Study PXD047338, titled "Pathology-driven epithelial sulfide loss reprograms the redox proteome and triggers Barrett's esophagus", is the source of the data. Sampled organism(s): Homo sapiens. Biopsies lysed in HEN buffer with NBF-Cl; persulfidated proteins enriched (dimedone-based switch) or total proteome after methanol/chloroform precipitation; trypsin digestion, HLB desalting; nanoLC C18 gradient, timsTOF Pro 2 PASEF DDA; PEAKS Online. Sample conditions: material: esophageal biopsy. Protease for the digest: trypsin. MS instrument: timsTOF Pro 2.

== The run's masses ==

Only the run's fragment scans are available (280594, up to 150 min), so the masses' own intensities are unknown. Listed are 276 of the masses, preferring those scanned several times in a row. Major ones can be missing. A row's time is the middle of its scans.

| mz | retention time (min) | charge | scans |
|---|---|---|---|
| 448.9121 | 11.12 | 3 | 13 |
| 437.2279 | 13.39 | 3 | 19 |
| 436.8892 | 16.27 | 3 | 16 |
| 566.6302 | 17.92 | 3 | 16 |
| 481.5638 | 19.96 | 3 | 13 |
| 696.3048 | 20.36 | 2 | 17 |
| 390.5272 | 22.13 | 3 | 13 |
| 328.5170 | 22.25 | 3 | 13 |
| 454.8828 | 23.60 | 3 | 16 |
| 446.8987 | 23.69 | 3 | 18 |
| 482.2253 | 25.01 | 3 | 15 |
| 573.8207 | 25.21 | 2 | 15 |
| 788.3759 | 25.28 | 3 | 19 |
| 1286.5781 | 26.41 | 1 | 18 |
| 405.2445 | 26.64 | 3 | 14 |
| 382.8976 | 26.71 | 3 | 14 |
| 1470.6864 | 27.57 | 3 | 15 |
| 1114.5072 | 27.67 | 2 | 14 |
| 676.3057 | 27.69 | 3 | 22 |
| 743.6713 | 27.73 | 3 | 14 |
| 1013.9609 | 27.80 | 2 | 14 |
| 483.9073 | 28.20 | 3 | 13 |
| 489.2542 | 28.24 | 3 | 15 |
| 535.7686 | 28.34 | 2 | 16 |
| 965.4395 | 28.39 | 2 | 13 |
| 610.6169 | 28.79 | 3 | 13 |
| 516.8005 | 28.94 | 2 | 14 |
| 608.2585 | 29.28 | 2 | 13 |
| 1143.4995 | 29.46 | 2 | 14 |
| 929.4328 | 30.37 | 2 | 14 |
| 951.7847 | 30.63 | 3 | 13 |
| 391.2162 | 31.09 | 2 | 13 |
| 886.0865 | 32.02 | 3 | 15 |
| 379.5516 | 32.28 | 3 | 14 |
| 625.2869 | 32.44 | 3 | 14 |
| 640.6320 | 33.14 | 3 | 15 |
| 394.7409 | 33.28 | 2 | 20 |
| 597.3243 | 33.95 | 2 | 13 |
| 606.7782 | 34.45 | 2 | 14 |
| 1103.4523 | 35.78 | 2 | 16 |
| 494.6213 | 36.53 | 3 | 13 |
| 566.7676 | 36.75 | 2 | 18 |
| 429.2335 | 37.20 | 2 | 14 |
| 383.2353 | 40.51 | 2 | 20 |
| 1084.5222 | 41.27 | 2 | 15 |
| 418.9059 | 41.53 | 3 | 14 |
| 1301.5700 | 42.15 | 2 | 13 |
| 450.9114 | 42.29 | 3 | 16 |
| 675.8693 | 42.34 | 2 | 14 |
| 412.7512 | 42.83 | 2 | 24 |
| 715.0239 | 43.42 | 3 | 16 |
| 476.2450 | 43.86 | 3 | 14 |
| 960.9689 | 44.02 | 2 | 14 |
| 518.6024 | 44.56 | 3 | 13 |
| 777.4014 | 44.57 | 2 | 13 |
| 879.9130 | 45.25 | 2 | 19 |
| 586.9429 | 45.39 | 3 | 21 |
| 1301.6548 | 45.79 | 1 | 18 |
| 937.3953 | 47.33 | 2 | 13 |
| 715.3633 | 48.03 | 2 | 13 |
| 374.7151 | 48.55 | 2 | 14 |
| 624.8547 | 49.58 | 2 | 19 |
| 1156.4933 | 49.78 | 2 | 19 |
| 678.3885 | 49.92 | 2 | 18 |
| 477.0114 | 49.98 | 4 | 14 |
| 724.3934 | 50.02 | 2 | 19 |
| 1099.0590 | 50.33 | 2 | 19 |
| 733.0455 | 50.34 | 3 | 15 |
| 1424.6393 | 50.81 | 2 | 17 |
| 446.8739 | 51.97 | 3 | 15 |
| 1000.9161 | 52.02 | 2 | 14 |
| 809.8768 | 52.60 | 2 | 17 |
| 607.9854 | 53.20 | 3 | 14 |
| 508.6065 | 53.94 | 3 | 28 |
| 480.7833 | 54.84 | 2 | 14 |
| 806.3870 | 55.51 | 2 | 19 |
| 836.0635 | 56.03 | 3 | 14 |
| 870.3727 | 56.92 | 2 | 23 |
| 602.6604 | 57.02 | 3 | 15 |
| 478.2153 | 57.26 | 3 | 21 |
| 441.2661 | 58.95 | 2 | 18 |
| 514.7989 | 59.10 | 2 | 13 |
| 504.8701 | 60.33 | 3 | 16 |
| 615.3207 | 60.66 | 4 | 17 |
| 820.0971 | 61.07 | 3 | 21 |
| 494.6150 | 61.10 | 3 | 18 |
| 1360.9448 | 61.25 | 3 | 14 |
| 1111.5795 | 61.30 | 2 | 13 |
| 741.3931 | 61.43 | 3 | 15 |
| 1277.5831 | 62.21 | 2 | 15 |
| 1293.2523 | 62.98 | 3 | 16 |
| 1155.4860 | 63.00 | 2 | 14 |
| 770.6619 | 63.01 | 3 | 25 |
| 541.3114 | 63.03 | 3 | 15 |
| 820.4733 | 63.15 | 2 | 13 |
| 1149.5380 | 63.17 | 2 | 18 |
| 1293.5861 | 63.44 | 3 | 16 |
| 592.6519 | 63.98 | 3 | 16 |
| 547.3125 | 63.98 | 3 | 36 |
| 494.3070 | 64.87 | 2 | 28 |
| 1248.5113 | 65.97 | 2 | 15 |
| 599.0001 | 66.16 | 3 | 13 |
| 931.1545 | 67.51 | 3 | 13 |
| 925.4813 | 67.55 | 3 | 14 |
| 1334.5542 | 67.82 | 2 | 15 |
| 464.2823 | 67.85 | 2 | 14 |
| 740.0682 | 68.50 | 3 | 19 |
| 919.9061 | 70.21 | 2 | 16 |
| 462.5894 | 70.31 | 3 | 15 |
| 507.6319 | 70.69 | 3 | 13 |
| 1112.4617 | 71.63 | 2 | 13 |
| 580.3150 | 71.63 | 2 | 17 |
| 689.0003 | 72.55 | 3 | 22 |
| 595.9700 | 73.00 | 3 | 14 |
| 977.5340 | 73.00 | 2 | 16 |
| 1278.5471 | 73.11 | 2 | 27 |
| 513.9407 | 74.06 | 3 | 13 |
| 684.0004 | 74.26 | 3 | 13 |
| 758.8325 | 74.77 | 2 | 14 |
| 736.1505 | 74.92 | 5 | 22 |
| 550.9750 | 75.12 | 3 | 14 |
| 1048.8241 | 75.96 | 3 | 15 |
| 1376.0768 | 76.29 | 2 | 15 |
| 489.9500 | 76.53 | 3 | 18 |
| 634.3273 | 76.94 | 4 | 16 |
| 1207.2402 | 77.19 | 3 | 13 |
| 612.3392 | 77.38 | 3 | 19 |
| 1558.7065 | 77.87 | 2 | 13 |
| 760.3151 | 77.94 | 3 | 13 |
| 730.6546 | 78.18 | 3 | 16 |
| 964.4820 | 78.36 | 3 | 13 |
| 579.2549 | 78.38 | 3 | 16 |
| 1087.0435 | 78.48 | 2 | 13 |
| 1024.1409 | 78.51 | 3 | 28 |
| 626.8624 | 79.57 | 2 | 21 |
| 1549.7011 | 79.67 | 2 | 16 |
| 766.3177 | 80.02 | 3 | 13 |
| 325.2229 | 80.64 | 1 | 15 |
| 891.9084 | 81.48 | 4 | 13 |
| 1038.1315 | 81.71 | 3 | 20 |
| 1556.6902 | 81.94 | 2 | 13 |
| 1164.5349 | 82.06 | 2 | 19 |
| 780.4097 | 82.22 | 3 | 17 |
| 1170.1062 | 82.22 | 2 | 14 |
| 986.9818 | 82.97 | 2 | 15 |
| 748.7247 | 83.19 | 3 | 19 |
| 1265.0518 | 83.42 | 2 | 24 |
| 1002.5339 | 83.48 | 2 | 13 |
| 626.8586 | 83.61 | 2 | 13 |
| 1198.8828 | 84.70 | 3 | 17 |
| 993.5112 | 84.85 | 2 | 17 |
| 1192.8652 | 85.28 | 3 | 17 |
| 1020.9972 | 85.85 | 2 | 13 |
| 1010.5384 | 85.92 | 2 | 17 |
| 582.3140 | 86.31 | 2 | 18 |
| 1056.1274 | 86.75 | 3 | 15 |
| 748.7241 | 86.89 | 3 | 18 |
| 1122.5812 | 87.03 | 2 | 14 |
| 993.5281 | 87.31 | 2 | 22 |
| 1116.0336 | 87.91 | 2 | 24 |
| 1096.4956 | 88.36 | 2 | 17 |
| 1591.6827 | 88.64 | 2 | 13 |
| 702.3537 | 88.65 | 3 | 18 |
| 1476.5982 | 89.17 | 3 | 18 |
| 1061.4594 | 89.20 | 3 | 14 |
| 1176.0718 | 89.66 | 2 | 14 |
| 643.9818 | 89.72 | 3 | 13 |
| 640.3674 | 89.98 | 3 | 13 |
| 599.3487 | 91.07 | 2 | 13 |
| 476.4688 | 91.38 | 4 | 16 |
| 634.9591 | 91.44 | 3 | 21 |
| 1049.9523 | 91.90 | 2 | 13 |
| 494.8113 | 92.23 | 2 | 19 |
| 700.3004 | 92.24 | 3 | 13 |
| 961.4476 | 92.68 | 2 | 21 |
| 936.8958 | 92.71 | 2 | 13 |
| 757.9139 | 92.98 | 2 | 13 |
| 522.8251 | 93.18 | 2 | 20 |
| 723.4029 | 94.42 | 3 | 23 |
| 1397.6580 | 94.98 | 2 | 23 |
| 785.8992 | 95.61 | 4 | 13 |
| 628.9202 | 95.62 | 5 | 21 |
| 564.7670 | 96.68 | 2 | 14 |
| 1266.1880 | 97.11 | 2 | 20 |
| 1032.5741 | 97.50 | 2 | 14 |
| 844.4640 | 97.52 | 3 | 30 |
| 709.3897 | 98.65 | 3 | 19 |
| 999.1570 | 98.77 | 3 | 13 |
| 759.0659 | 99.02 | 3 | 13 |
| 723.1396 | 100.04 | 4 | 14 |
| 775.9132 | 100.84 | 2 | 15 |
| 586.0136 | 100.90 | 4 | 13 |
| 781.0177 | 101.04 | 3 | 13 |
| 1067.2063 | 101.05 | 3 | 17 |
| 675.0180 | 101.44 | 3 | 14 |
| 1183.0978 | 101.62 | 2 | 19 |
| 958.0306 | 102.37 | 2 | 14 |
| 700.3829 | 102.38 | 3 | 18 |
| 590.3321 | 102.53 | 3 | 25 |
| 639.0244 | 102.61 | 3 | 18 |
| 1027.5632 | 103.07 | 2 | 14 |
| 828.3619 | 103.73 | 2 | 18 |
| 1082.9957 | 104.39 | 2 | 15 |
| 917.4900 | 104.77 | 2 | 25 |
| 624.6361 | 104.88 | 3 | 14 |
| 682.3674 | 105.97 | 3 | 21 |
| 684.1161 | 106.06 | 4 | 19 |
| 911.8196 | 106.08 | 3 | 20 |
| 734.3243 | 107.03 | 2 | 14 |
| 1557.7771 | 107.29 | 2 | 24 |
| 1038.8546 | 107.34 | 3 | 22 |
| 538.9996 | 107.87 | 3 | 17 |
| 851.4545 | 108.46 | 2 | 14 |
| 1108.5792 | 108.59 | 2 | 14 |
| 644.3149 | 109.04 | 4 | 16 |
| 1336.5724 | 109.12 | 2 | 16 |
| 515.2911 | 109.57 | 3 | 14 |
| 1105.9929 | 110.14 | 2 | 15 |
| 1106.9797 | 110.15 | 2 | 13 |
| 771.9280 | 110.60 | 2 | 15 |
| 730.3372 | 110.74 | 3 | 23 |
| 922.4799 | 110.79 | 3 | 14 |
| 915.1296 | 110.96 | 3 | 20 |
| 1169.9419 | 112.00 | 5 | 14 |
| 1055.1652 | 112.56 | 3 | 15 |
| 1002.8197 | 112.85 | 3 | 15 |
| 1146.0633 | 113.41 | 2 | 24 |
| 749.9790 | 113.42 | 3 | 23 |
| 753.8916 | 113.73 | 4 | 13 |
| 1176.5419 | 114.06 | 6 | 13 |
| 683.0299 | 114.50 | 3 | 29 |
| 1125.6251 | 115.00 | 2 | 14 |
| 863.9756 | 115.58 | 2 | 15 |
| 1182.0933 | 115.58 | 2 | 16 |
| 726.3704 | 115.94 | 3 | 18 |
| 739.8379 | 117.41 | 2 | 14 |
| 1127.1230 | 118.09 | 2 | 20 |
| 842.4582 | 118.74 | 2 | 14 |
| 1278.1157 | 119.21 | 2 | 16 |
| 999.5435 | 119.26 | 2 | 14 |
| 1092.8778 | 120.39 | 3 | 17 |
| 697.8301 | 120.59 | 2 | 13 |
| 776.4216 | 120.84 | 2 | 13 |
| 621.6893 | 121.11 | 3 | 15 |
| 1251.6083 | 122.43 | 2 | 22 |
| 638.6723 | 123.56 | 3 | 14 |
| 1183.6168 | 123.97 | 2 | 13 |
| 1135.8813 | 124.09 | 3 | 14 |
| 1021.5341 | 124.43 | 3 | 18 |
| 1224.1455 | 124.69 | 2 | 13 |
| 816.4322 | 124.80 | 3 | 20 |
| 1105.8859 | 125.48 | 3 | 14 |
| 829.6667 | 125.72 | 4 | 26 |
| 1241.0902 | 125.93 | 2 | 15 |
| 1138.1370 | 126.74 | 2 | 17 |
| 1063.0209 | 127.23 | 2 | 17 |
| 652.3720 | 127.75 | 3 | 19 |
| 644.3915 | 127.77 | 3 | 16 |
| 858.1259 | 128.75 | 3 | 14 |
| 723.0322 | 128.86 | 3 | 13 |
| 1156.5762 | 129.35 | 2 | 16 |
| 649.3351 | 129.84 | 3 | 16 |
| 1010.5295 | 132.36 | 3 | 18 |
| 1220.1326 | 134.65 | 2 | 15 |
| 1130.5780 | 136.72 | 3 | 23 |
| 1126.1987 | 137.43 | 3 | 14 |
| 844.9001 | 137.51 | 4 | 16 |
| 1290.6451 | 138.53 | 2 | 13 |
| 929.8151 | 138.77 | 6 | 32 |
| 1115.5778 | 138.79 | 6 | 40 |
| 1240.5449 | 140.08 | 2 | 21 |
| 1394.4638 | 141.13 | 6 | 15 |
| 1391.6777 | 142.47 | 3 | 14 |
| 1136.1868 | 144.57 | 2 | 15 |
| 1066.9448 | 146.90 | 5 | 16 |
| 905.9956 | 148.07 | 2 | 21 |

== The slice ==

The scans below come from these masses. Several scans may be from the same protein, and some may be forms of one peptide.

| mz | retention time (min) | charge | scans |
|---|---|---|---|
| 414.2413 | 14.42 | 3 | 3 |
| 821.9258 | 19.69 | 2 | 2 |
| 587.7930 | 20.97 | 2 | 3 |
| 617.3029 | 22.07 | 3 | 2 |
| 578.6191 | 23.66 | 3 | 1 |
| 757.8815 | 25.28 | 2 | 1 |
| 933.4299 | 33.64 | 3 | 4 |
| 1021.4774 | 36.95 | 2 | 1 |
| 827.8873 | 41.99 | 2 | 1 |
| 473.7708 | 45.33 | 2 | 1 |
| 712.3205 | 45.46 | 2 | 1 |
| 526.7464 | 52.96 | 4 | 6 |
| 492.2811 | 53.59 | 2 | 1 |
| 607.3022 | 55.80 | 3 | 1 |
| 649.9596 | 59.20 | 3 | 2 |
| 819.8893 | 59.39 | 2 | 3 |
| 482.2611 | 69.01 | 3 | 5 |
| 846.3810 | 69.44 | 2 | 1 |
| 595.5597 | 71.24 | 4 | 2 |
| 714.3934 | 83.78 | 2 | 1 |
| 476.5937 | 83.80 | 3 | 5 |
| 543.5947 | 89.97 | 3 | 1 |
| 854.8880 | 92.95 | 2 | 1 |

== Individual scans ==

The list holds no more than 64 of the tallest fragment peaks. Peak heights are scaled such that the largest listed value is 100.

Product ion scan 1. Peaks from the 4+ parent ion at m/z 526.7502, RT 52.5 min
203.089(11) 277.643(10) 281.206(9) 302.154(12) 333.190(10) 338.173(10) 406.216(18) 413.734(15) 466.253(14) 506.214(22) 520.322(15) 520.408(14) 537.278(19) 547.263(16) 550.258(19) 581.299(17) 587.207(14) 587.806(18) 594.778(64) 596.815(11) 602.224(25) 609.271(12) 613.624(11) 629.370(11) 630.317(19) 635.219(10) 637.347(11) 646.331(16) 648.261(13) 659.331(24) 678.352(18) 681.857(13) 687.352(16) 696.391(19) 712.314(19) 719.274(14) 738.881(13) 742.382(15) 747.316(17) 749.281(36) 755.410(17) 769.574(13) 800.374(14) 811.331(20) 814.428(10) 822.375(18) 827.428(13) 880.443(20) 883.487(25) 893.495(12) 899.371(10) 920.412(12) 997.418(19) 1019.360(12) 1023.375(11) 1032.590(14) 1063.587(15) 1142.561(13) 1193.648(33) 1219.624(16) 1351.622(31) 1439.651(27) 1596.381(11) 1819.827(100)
Possible peptides:
1. EHHTDEYEYDELIVRR, 0.90
Protein: Protein-glutamine gamma-glutamyltransferase K (TGM1, P22735)
Matched peaks: y9-H2O^2 at 587.806, y9^2 at 596.815, b5-H2O at 602.224, y10^2 at 678.352, b6 at 749.281, y12^2 at 800.374, y7-NH3 at 883.487, b8-H2O at 1023.375, y8 at 1063.587, y14-H2O at 1819.827

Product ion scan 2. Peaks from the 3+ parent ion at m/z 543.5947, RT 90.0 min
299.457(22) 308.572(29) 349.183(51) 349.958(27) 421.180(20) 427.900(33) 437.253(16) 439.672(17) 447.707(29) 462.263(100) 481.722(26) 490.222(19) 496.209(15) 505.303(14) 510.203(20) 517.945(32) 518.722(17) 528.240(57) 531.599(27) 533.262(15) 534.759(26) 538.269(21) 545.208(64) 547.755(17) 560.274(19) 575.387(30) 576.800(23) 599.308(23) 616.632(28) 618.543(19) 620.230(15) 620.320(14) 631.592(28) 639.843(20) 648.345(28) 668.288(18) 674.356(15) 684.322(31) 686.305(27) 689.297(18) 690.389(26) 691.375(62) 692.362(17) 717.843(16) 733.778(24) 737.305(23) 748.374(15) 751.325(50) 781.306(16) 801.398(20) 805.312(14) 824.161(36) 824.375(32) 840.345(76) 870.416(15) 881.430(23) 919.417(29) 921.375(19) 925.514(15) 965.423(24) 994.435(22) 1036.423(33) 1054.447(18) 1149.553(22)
Possible peptides: no confident match

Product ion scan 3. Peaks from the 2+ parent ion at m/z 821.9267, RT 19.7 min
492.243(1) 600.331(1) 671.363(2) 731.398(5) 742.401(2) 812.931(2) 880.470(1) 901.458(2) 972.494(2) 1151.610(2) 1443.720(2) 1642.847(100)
Possible peptides:
1. KAVETAAAHGSKPNVY, 0.90
Protein: Protein-glutamine gamma-glutamyltransferase K (TGM1, P22735)
Matched peaks: y4 at 492.243, b6 at 600.331, b7 at 671.363, b15^2 at 731.398, b8 at 742.401, parent-H2O^2 at 812.931, y8 at 901.458, y9 at 972.494, b12 at 1151.610, y14 at 1443.720, parent at 1642.847

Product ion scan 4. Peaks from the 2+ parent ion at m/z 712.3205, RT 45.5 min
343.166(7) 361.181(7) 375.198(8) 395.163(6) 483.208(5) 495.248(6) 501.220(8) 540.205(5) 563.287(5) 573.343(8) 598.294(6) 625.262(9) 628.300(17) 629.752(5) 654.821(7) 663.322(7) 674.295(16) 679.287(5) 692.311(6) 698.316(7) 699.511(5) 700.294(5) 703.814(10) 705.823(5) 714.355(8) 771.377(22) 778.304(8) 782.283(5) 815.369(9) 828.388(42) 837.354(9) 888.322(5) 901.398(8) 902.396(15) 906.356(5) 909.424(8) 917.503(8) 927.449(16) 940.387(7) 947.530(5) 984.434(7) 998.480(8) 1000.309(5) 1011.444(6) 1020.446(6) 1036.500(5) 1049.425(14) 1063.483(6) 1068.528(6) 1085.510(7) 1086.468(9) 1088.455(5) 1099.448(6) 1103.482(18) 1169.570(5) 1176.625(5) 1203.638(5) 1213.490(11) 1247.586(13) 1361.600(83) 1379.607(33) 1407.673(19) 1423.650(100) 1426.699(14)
Possible peptides: not identified

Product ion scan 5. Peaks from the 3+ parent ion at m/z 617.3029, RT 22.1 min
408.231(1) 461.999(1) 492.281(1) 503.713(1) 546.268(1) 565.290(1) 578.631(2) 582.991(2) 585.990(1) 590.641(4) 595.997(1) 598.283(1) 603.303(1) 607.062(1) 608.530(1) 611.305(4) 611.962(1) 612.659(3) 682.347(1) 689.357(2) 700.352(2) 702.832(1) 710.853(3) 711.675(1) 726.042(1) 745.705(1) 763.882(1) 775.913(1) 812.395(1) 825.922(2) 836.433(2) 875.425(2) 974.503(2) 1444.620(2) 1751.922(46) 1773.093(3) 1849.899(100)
Possible peptides:
1. RPVSRGS(ph)GVNAAGDGTIR, 0.25
2. RPVS(ph)RGSGVNAAGDGTIR, 0.25
Protein: Protein-glutamine gamma-glutamyltransferase K (TGM1, P22735), if the peptide is right
Matched peaks, taking the likeliest candidate: parent-H2O^3 at 611.305, b15-H3PO4^2 at 682.347, y7 at 689.357, y15-H3PO4^2 at 700.352, b14^2 at 702.832, b15-NH3 at 1444.620, parent at 1849.899

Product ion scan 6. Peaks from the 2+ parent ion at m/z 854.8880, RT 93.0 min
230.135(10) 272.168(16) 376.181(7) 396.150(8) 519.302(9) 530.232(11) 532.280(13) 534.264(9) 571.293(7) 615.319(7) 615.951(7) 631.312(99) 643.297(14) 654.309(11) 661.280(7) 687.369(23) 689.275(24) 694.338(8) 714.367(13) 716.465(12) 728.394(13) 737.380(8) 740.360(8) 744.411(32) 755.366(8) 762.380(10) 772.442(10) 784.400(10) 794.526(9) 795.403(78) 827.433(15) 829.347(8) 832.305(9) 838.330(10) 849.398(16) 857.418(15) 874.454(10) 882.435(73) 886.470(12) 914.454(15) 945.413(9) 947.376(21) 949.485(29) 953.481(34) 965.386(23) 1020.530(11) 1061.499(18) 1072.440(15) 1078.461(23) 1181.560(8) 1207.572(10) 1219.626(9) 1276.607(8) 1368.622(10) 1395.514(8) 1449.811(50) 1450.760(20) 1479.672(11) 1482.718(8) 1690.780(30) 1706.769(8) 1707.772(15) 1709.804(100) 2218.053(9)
Possible peptides:
1. TQSDAGEFQ(deam)LPFDPR, 0.40
Protein: Protein-glutamine gamma-glutamyltransferase K (TGM1, P22735), if the peptide is right
Matched peaks: y2 at 272.168, y4 at 534.264, y5 at 631.312, a7 at 661.280, b7 at 689.275, y6 at 744.411, b9-H2O at 947.376, b9 at 965.386, y8 at 1020.530, b10 at 1078.461, y13 at 1479.672

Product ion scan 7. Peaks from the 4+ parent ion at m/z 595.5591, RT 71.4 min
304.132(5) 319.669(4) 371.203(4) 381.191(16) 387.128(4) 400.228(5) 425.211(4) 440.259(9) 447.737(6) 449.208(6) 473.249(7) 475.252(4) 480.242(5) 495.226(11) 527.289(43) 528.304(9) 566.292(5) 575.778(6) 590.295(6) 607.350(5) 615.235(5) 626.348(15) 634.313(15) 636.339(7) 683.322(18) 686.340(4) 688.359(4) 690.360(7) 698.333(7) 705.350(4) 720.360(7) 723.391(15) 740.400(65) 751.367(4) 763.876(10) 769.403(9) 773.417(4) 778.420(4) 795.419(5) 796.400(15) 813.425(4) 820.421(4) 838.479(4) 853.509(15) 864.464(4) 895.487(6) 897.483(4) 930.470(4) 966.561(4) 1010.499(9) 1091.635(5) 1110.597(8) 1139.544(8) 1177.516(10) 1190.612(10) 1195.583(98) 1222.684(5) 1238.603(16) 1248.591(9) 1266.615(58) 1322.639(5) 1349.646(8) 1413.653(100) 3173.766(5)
Possible peptides:
1. EYRPHLVDQGAM(ox)LLNVSGHVK, 0.99
Protein: Protein-glutamine gamma-glutamyltransferase K (TGM1, P22735)
Matched peaks: y4 at 440.259, b3 at 449.208, y5 at 527.289, y16^3 at 566.292, y6 at 626.348, b5 at 683.322, b12-H2O^2 at 698.333, y7 at 740.400, b13^2 at 763.876, b6 at 796.400, b14^2 at 820.421, b7 at 895.487, y9 at 966.561, b8 at 1010.499, b10 at 1195.583, b11-H2O at 1248.591, b11 at 1266.615, b12-CH4SO at 1349.646, b12 at 1413.653

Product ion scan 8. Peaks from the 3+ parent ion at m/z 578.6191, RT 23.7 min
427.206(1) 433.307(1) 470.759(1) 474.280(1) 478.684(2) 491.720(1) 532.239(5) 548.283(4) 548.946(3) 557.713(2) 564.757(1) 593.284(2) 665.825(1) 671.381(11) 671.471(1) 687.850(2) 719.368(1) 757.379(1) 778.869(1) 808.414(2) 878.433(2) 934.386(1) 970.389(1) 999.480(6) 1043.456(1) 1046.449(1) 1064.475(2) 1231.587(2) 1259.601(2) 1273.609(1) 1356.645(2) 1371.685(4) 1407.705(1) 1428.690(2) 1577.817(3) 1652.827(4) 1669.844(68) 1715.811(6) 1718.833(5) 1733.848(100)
Possible peptides:
1. RGM(ox)PYGGRGDPVNVSR, 0.60
Protein: Protein-glutamine gamma-glutamyltransferase K (TGM1, P22735), if the peptide is right
Matched peaks: b10^2 at 532.239, y11-H2O^2 at 548.283, y6 at 671.381, b10-CH4SO at 999.480, b10-NH3 at 1046.449, b12 at 1259.601, y13-NH3 at 1356.645, parent at 1733.848

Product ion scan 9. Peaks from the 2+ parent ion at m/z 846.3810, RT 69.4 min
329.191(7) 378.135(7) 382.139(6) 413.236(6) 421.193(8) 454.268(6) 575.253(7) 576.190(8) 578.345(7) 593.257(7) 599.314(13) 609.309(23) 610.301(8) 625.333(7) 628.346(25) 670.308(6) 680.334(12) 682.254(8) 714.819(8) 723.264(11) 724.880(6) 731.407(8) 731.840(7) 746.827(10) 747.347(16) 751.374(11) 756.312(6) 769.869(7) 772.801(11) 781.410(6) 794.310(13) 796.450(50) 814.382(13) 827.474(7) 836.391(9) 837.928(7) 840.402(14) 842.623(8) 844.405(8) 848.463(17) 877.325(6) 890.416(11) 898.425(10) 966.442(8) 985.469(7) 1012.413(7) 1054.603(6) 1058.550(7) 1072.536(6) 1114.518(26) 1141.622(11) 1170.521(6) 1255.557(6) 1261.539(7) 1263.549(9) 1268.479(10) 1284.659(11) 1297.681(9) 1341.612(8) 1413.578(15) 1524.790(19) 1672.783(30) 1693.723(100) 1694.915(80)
Possible peptides:
1. SITEM(ox)ESFAATADFR, 0.90
Protein: Ras-related protein Ral-A (RALA, P11233)
Matched peaks: y5 at 609.309, y6 at 680.334, y7 at 751.374, b7 at 794.310, parent-CH4SO^2 at 814.382, y8 at 898.425, y9 at 985.469, b9 at 1012.413, y10 at 1114.518, b12 at 1255.557, y11 at 1261.539

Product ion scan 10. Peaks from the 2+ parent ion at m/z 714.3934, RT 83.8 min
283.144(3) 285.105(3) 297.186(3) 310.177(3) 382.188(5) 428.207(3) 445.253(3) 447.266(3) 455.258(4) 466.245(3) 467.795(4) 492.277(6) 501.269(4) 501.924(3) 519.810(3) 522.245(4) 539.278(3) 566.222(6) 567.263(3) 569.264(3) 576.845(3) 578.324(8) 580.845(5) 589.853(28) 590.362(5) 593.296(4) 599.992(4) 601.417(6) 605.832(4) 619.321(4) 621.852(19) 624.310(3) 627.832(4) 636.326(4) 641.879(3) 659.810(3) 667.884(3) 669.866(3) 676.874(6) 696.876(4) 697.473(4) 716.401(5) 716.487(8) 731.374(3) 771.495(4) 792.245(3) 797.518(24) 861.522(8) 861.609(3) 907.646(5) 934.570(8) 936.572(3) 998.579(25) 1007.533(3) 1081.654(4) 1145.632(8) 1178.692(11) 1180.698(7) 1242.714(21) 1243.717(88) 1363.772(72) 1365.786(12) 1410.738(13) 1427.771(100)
Possible peptides:
1. GQPFHM(ox)LLLLSR, 0.90
Protein: Protein-glutamine gamma-glutamyltransferase K (TGM1, P22735)
Matched peaks: b3 at 283.144, b5 at 567.263, y10-CH4SO^2 at 589.853, y10^2 at 621.852, y11-H2O^2 at 676.874, y6-NH3 at 697.473, y7-CH4SO at 797.518, y7 at 861.522, y8 at 998.579, y9-CH4SO at 1081.654, y9 at 1145.632, y10 at 1242.714, parent at 1427.771

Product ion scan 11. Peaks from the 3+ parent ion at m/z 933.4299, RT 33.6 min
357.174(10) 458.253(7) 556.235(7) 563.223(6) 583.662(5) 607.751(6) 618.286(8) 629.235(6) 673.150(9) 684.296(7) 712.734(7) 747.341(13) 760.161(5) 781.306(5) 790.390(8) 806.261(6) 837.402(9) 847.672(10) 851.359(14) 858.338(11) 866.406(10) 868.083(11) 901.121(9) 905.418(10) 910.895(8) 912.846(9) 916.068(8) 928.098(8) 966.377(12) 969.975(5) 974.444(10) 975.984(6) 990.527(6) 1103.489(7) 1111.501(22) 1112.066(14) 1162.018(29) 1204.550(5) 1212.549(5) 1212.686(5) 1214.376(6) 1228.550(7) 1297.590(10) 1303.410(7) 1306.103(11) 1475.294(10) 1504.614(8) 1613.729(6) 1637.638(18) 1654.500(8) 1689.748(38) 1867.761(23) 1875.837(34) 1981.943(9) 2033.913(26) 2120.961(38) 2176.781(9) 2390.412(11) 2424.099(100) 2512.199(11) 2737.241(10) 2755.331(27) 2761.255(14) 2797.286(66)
Possible peptides:
1. AISSNM(ox)REDITYLYKHPEGSDAER, 0.60
Protein: Protein-glutamine gamma-glutamyltransferase K (TGM1, P22735), if the peptide is right
Matched peaks: b13-NH3^2 at 747.341, b14^2 at 837.402, b8 at 905.418, b16^2 at 969.975, b21^2 at 1212.549, b21 at 2424.099

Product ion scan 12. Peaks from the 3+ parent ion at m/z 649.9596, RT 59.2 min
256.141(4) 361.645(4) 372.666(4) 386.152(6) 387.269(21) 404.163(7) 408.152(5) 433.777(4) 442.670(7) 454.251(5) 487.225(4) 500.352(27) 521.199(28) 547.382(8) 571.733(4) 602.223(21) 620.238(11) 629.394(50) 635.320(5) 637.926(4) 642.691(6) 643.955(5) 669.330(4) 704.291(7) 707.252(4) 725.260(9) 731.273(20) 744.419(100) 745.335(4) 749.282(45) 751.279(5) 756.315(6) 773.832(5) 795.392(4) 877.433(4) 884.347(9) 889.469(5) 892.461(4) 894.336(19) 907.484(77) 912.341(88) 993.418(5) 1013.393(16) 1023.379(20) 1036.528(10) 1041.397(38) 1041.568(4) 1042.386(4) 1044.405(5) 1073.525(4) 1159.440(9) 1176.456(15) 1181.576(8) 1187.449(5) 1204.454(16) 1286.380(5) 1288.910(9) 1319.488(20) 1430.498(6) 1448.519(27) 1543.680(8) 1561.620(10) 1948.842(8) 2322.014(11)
Possible peptides:
1. EHHTDEYEYDELIVR, 0.99
Protein: Protein-glutamine gamma-glutamyltransferase K (TGM1, P22735)
Matched peaks: b3-H2O at 386.152, y3 at 387.269, b3 at 404.163, y7^2 at 454.251, y4 at 500.352, b8^2 at 521.199, b5-H2O at 602.223, b5 at 620.238, y5 at 629.394, parent-H2O^3 at 643.955, b6-H2O at 731.273, y6 at 744.419, b6 at 749.282, a7 at 884.347, y7-H2O at 889.469, b7-H2O at 894.336, y7 at 907.484, b7 at 912.341, a8 at 1013.393, b8-H2O at 1023.379, y8 at 1036.528, b8 at 1041.397, a9 at 1176.456, y9-H2O at 1181.576, b9 at 1204.454, b10 at 1319.488, b11-H2O at 1430.498, b11 at 1448.519, b12 at 1561.620

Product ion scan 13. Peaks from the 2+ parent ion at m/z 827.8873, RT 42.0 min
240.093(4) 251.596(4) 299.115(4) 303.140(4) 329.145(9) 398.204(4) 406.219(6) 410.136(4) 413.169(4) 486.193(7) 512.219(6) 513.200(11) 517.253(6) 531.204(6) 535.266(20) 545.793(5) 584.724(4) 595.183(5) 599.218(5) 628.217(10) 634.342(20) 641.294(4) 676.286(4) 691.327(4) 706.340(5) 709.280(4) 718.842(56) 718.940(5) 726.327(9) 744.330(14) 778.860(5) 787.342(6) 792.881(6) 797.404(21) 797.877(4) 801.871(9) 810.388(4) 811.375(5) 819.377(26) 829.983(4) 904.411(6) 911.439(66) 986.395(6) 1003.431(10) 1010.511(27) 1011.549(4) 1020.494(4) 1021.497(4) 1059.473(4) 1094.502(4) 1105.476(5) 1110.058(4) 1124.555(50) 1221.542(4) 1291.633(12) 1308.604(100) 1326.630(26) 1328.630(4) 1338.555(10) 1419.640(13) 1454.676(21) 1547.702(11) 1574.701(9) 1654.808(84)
Possible peptides:
1. AEQW(ox)NVNYVETSAK, 0.90
Protein: Ras-related protein Ral-A (RALA, P11233)
Matched peaks: b3 at 329.145, b4-H2O at 513.200, y5-H2O at 517.253, y5 at 535.266, y6 at 634.342, y12-H2O^2 at 718.842, b6-H2O at 726.327, b6 at 744.330, y7 at 797.404, parent-NH3^2 at 819.377, y8 at 911.439, b8-H2O at 1003.431, y9 at 1010.511, y10 at 1124.555, y11-H2O at 1308.604, y11 at 1326.630, y12 at 1454.676

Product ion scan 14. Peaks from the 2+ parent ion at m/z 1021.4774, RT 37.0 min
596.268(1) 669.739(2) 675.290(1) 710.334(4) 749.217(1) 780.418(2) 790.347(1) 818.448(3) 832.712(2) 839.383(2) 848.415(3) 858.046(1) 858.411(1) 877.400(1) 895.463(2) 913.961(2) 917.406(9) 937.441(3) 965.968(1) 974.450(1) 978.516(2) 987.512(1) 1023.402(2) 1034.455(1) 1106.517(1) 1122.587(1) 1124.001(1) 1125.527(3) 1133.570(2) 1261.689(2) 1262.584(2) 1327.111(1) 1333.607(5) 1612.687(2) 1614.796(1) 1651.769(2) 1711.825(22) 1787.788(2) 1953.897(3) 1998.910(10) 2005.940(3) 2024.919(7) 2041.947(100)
Possible peptides: no reliable match

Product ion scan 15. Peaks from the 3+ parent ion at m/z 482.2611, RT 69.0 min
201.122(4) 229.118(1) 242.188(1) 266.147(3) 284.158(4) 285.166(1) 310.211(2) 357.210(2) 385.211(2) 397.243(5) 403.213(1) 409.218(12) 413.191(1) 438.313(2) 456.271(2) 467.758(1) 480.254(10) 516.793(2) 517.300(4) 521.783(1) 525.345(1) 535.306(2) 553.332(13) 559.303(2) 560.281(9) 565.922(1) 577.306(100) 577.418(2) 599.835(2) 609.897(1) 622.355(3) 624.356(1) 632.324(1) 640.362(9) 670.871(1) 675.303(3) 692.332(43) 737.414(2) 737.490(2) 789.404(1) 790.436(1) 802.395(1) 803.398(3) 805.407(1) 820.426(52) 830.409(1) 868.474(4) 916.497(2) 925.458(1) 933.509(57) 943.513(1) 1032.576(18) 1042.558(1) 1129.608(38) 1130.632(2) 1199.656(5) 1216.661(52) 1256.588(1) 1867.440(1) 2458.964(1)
Possible peptides:
1. DISPVLKDPASFR, 0.99
Protein: Adenine phosphoribosyltransferase (APRT, P07741)
Matched peaks: a2 at 201.122, b2 at 229.118, internal-SPV-H2O at 266.147, internal-SPV at 284.158, internal-PVL at 310.211, internal-LKD at 357.210, internal-ISPV at 397.243, y3 at 409.218, y4 at 480.254, y9^2 at 516.793, internal-PVLKD at 553.332, y5-NH3 at 560.281, y5 at 577.306, y11-H2O^2 at 599.835, y6-NH3 at 675.303, y6 at 692.332, y7-NH3 at 803.398, y7 at 820.426, b8 at 868.474, y8 at 933.509, y9 at 1032.576, y11 at 1216.661

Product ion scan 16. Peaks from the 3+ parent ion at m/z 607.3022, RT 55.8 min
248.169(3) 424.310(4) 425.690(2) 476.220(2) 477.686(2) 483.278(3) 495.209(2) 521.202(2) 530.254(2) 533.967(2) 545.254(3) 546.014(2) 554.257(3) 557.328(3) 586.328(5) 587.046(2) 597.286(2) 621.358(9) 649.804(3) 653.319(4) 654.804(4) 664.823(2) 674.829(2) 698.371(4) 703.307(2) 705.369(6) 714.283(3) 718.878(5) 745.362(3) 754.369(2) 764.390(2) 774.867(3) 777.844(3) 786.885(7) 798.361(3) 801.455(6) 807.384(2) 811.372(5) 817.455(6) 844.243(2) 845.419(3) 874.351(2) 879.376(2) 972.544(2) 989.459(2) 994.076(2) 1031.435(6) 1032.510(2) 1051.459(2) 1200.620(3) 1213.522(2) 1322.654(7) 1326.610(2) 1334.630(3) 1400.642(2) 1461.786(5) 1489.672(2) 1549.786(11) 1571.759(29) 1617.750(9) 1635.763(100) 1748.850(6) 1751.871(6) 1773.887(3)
Possible peptides:
1. AISSNM(ox)REDITYLYK, 0.90
Protein: Protein-glutamine gamma-glutamyltransferase K (TGM1, P22735)
Matched peaks: y4 at 586.328, y12^2 at 774.867, y9 at 1200.620, y13-CH4SO at 1571.759, y13-H2O at 1617.750, y13 at 1635.763, y14 at 1748.850

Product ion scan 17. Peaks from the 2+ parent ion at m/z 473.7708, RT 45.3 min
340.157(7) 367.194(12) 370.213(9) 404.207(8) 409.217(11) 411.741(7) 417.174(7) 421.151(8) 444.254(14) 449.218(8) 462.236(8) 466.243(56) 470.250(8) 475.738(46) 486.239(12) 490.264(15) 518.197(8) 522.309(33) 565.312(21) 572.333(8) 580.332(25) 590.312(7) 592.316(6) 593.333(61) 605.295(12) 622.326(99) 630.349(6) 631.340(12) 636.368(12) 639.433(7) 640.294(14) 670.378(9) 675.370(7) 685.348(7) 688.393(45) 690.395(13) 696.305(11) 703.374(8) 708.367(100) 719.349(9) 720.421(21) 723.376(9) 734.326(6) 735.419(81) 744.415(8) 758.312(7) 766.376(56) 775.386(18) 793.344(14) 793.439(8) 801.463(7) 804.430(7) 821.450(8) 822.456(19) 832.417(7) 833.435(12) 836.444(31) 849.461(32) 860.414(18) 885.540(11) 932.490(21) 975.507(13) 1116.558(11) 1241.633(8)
Possible peptides: unknown
Some peaks fit a peptide that may have been co-isolated: VNLGVGAYR (2+, m/z 474.76): y3 at 409.217, y4 at 466.243, y5 at 565.312, y7 at 735.419, y8 at 849.461

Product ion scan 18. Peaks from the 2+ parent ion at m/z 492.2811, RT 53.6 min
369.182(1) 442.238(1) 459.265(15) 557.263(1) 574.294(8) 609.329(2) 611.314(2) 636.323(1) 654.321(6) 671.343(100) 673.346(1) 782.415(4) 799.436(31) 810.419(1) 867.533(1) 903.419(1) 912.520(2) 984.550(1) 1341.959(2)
Possible peptides: unassigned

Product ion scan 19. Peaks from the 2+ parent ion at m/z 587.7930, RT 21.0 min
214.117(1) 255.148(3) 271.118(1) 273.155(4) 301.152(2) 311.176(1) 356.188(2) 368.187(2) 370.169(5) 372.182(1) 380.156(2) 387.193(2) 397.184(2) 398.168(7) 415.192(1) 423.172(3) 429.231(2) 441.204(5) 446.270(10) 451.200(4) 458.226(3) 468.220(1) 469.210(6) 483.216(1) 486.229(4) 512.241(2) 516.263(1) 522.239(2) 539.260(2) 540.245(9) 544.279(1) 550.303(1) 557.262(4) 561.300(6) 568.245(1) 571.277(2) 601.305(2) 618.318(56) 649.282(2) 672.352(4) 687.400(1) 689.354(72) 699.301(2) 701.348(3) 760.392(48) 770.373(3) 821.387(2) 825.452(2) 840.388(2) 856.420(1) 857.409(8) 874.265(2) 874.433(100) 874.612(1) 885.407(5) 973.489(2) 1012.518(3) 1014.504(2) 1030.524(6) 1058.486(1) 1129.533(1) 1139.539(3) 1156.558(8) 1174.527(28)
Possible peptides:
1. GSGVNAAGDGTIR, 0.99
Protein: Protein-glutamine gamma-glutamyltransferase K (TGM1, P22735)
Matched peaks: internal-VN at 214.117, a4 at 273.155, b4 at 301.152, y8-NH3^2 at 372.182, b5-H2O at 397.184, b5-NH3 at 398.168, b5 at 415.192, y4 at 446.270, b6-H2O at 468.220, b6 at 486.229, b7-H2O at 539.260, b7 at 557.262, y5 at 561.300, y6 at 618.318, y7 at 689.354, y8 at 760.392, y9-H2O at 856.420, y9-NH3 at 857.409, y9 at 874.433, y11-H2O at 1012.518, y11 at 1030.524

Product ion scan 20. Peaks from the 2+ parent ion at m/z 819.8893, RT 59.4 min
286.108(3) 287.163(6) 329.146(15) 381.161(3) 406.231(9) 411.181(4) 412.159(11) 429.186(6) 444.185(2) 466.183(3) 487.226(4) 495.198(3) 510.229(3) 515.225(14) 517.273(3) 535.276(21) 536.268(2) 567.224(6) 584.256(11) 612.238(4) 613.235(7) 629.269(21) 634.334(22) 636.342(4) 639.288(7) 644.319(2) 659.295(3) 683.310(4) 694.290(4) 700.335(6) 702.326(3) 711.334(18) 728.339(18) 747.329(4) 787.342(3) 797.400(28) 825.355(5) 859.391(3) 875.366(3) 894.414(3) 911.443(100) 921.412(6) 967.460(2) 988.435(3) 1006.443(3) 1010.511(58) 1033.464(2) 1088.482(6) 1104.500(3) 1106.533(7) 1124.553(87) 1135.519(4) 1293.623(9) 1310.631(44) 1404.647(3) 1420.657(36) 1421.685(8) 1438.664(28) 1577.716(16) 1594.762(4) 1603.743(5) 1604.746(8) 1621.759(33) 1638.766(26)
Relative to scan 13, the neutral mass is about 16.00 Da lighter. The peaks in common include that scan's b3, y5, y6, y7, y8, y9 and y10. Moved by the same mass: scan 13's b6 to 728.339, y11 to 1310.631.
Possible peptides:
1. AEQWNVNYVETSAK, 0.99
Protein: Ras-related protein Ral-A (RALA, P11233)
Matched peaks: b3 at 329.146, y4 at 406.231, internal-QWN at 429.186, internal-EQW at 444.185, a4 at 487.226, b4 at 515.225, y5 at 535.276, b5-NH3 at 612.238, b5 at 629.269, y6 at 634.334, a6 at 700.335, y12-NH3^2 at 711.334, b6 at 728.339, y7 at 797.400, b7-NH3 at 825.355, y8-NH3 at 894.414, y8 at 911.443, b8-NH3 at 988.435, y9 at 1010.511, b9 at 1104.500, y10-H2O at 1106.533, y10 at 1124.553, y11-NH3 at 1293.623, y11 at 1310.631, y12-NH3 at 1421.685, parent at 1638.766

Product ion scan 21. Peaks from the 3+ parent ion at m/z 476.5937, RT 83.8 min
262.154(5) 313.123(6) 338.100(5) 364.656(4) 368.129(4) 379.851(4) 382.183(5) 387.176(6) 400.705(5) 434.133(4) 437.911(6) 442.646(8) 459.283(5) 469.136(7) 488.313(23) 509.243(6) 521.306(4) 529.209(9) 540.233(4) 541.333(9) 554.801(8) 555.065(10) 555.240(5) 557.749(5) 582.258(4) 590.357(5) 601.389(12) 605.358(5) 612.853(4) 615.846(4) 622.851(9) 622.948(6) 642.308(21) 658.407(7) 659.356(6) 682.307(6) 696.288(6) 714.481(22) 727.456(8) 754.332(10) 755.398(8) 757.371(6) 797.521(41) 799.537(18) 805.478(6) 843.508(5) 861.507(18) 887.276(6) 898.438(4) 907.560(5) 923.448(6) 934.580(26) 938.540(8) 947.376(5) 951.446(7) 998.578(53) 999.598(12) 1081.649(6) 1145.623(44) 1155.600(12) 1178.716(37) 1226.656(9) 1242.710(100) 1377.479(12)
Same neutral mass as scan 10, at another charge and at about the same time. Recurring here: that scan's y7, y8, y9 and y10.
Possible peptides:
1. GQPFHM(ox)LLLLSR, 0.99
Protein: Protein-glutamine gamma-glutamyltransferase K (TGM1, P22735)
Matched peaks: y2 at 262.154, internal-PFH at 382.183, y4 at 488.313, y5 at 601.389, y10-H2O^2 at 612.853, b6-H2O at 696.288, y6 at 714.481, y7-CH4SO at 797.521, y7-H2O at 843.508, y7 at 861.507, b8-NH3 at 923.448, y8-CH4SO at 934.580, y8 at 998.578, y9-CH4SO at 1081.649, y9 at 1145.623, y10 at 1242.710

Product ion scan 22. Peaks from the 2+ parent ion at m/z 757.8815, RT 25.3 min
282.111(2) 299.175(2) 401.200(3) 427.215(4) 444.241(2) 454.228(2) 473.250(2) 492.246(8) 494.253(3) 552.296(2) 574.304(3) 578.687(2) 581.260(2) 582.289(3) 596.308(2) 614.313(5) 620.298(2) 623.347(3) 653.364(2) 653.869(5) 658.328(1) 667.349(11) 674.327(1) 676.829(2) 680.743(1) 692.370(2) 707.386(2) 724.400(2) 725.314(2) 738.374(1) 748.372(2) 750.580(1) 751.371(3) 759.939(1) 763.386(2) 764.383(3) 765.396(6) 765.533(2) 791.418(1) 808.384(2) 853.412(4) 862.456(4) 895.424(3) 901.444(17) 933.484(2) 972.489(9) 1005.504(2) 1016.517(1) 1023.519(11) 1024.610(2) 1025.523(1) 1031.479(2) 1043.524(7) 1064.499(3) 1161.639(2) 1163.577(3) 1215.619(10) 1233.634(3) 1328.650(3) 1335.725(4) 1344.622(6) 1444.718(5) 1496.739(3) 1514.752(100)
Against scan 3, this peptide measures about 128.09 Da lighter. Shared peaks include that scan's y4, y8 and y9. Shifted by that mass, divided by the ion's charge: scan 3's b8 to 614.313 (b7 here), b12 to 1023.519 (b11 here), b15^2 to 667.349 (b14^2 here).
Possible peptides:
1. AVETAAAHGSKPNVY, 0.99
Protein: Protein-glutamine gamma-glutamyltransferase K (TGM1, P22735)
Matched peaks: b4 at 401.200, b5-H2O at 454.228, y4 at 492.246, b7-H2O at 596.308, b7 at 614.313, b14^2 at 667.349, y6 at 707.386, b8 at 751.371, y7 at 764.383, b9 at 808.384, b10 at 895.424, y8 at 901.444, y9 at 972.489, b11-H2O at 1005.504, b11 at 1023.519, y10-H2O at 1025.523, y10 at 1043.524, y12 at 1215.619, parent at 1514.752

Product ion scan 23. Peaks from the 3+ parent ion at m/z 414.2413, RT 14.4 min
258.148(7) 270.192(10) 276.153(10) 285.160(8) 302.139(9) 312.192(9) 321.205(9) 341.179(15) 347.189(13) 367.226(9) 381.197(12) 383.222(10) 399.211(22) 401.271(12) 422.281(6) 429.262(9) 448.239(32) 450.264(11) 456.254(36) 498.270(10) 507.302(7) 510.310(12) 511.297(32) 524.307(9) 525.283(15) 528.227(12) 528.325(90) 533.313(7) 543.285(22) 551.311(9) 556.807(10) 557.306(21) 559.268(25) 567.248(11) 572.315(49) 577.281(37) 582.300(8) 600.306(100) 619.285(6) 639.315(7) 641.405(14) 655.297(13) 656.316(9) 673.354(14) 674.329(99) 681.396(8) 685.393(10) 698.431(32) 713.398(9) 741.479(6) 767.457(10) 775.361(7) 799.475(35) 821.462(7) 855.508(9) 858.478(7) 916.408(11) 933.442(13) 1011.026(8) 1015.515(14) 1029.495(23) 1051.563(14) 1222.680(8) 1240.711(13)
Possible peptides:
1. RLEGSGLQRPK, 0.99
Protein: Protein-glutamine gamma-glutamyltransferase K (TGM1, P22735)
Matched peaks: b2 at 270.192, y5^2 at 321.205, b4 at 456.254, y4-H2O at 510.310, y4-NH3 at 511.297, b5-H2O at 525.283, y4 at 528.325, b5 at 543.285, a6 at 572.315, b6-H2O at 582.300, b6 at 600.306, y5 at 641.405, y6-NH3 at 681.396, a7 at 685.393, y6 at 698.431, b7 at 713.398, y7-H2O at 767.457, parent at 1240.711

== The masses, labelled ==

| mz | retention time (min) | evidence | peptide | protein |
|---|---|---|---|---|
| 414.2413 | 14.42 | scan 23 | RLEGSGLQRPK | TGM1 |
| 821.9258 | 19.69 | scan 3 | KAVETAAAHGSKPNVY | TGM1 |
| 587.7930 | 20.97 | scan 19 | GSGVNAAGDGTIR | TGM1 |
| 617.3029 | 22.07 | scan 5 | RPVSRGS(ph)GVNAAGDGTIR (only a guess) | TGM1, if the peptide is right |
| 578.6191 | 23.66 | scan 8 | RGM(ox)PYGGRGDPVNVSR (uncertain) | TGM1, if the peptide is right |
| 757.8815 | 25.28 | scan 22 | AVETAAAHGSKPNVY | TGM1 |
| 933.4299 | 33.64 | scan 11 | AISSNM(ox)REDITYLYKHPEGSDAER (uncertain) | TGM1, if the peptide is right |
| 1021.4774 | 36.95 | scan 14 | unlabelled | - |
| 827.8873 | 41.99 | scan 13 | AEQW(ox)NVNYVETSAK | RALA |
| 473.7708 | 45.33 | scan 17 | unlabelled | - |
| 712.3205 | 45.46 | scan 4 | unlabelled | - |
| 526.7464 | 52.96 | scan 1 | EHHTDEYEYDELIVRR | TGM1 |
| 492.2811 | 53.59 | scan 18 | unlabelled | - |
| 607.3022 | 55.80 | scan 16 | AISSNM(ox)REDITYLYK | TGM1 |
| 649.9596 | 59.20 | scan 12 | EHHTDEYEYDELIVR | TGM1 |
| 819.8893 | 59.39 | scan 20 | AEQWNVNYVETSAK | RALA |
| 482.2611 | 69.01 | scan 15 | DISPVLKDPASFR | APRT |
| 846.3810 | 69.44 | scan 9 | SITEM(ox)ESFAATADFR | RALA |
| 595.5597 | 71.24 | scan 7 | EYRPHLVDQGAM(ox)LLNVSGHVK | TGM1 |
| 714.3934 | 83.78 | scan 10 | GQPFHM(ox)LLLLSR | TGM1 |
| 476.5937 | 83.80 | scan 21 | GQPFHM(ox)LLLLSR | TGM1 |
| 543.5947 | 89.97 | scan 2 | unlabelled | - |
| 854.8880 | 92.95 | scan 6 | TQSDAGEFQ(deam)LPFDPR (only a guess) | TGM1, if the peptide is right |

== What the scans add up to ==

- Scans 1, 3, 7, 10, 12, 16, 19, 21, 22 and 23: 9 peptides of Protein-glutamine gamma-glutamyltransferase K (TGM1, P22735). These scans cover residues 94-106, 128-155, 531-545, 555-570, 654-674 and 727-737 of its 817 residues. Scans 5, 6, 8 and 11 may belong here too.
- Scans 9, 13 and 20: 2 peptides of Ras-related protein Ral-A (RALA, P11233). These scans cover residues 94-108 and 146-159 of its 206 residues.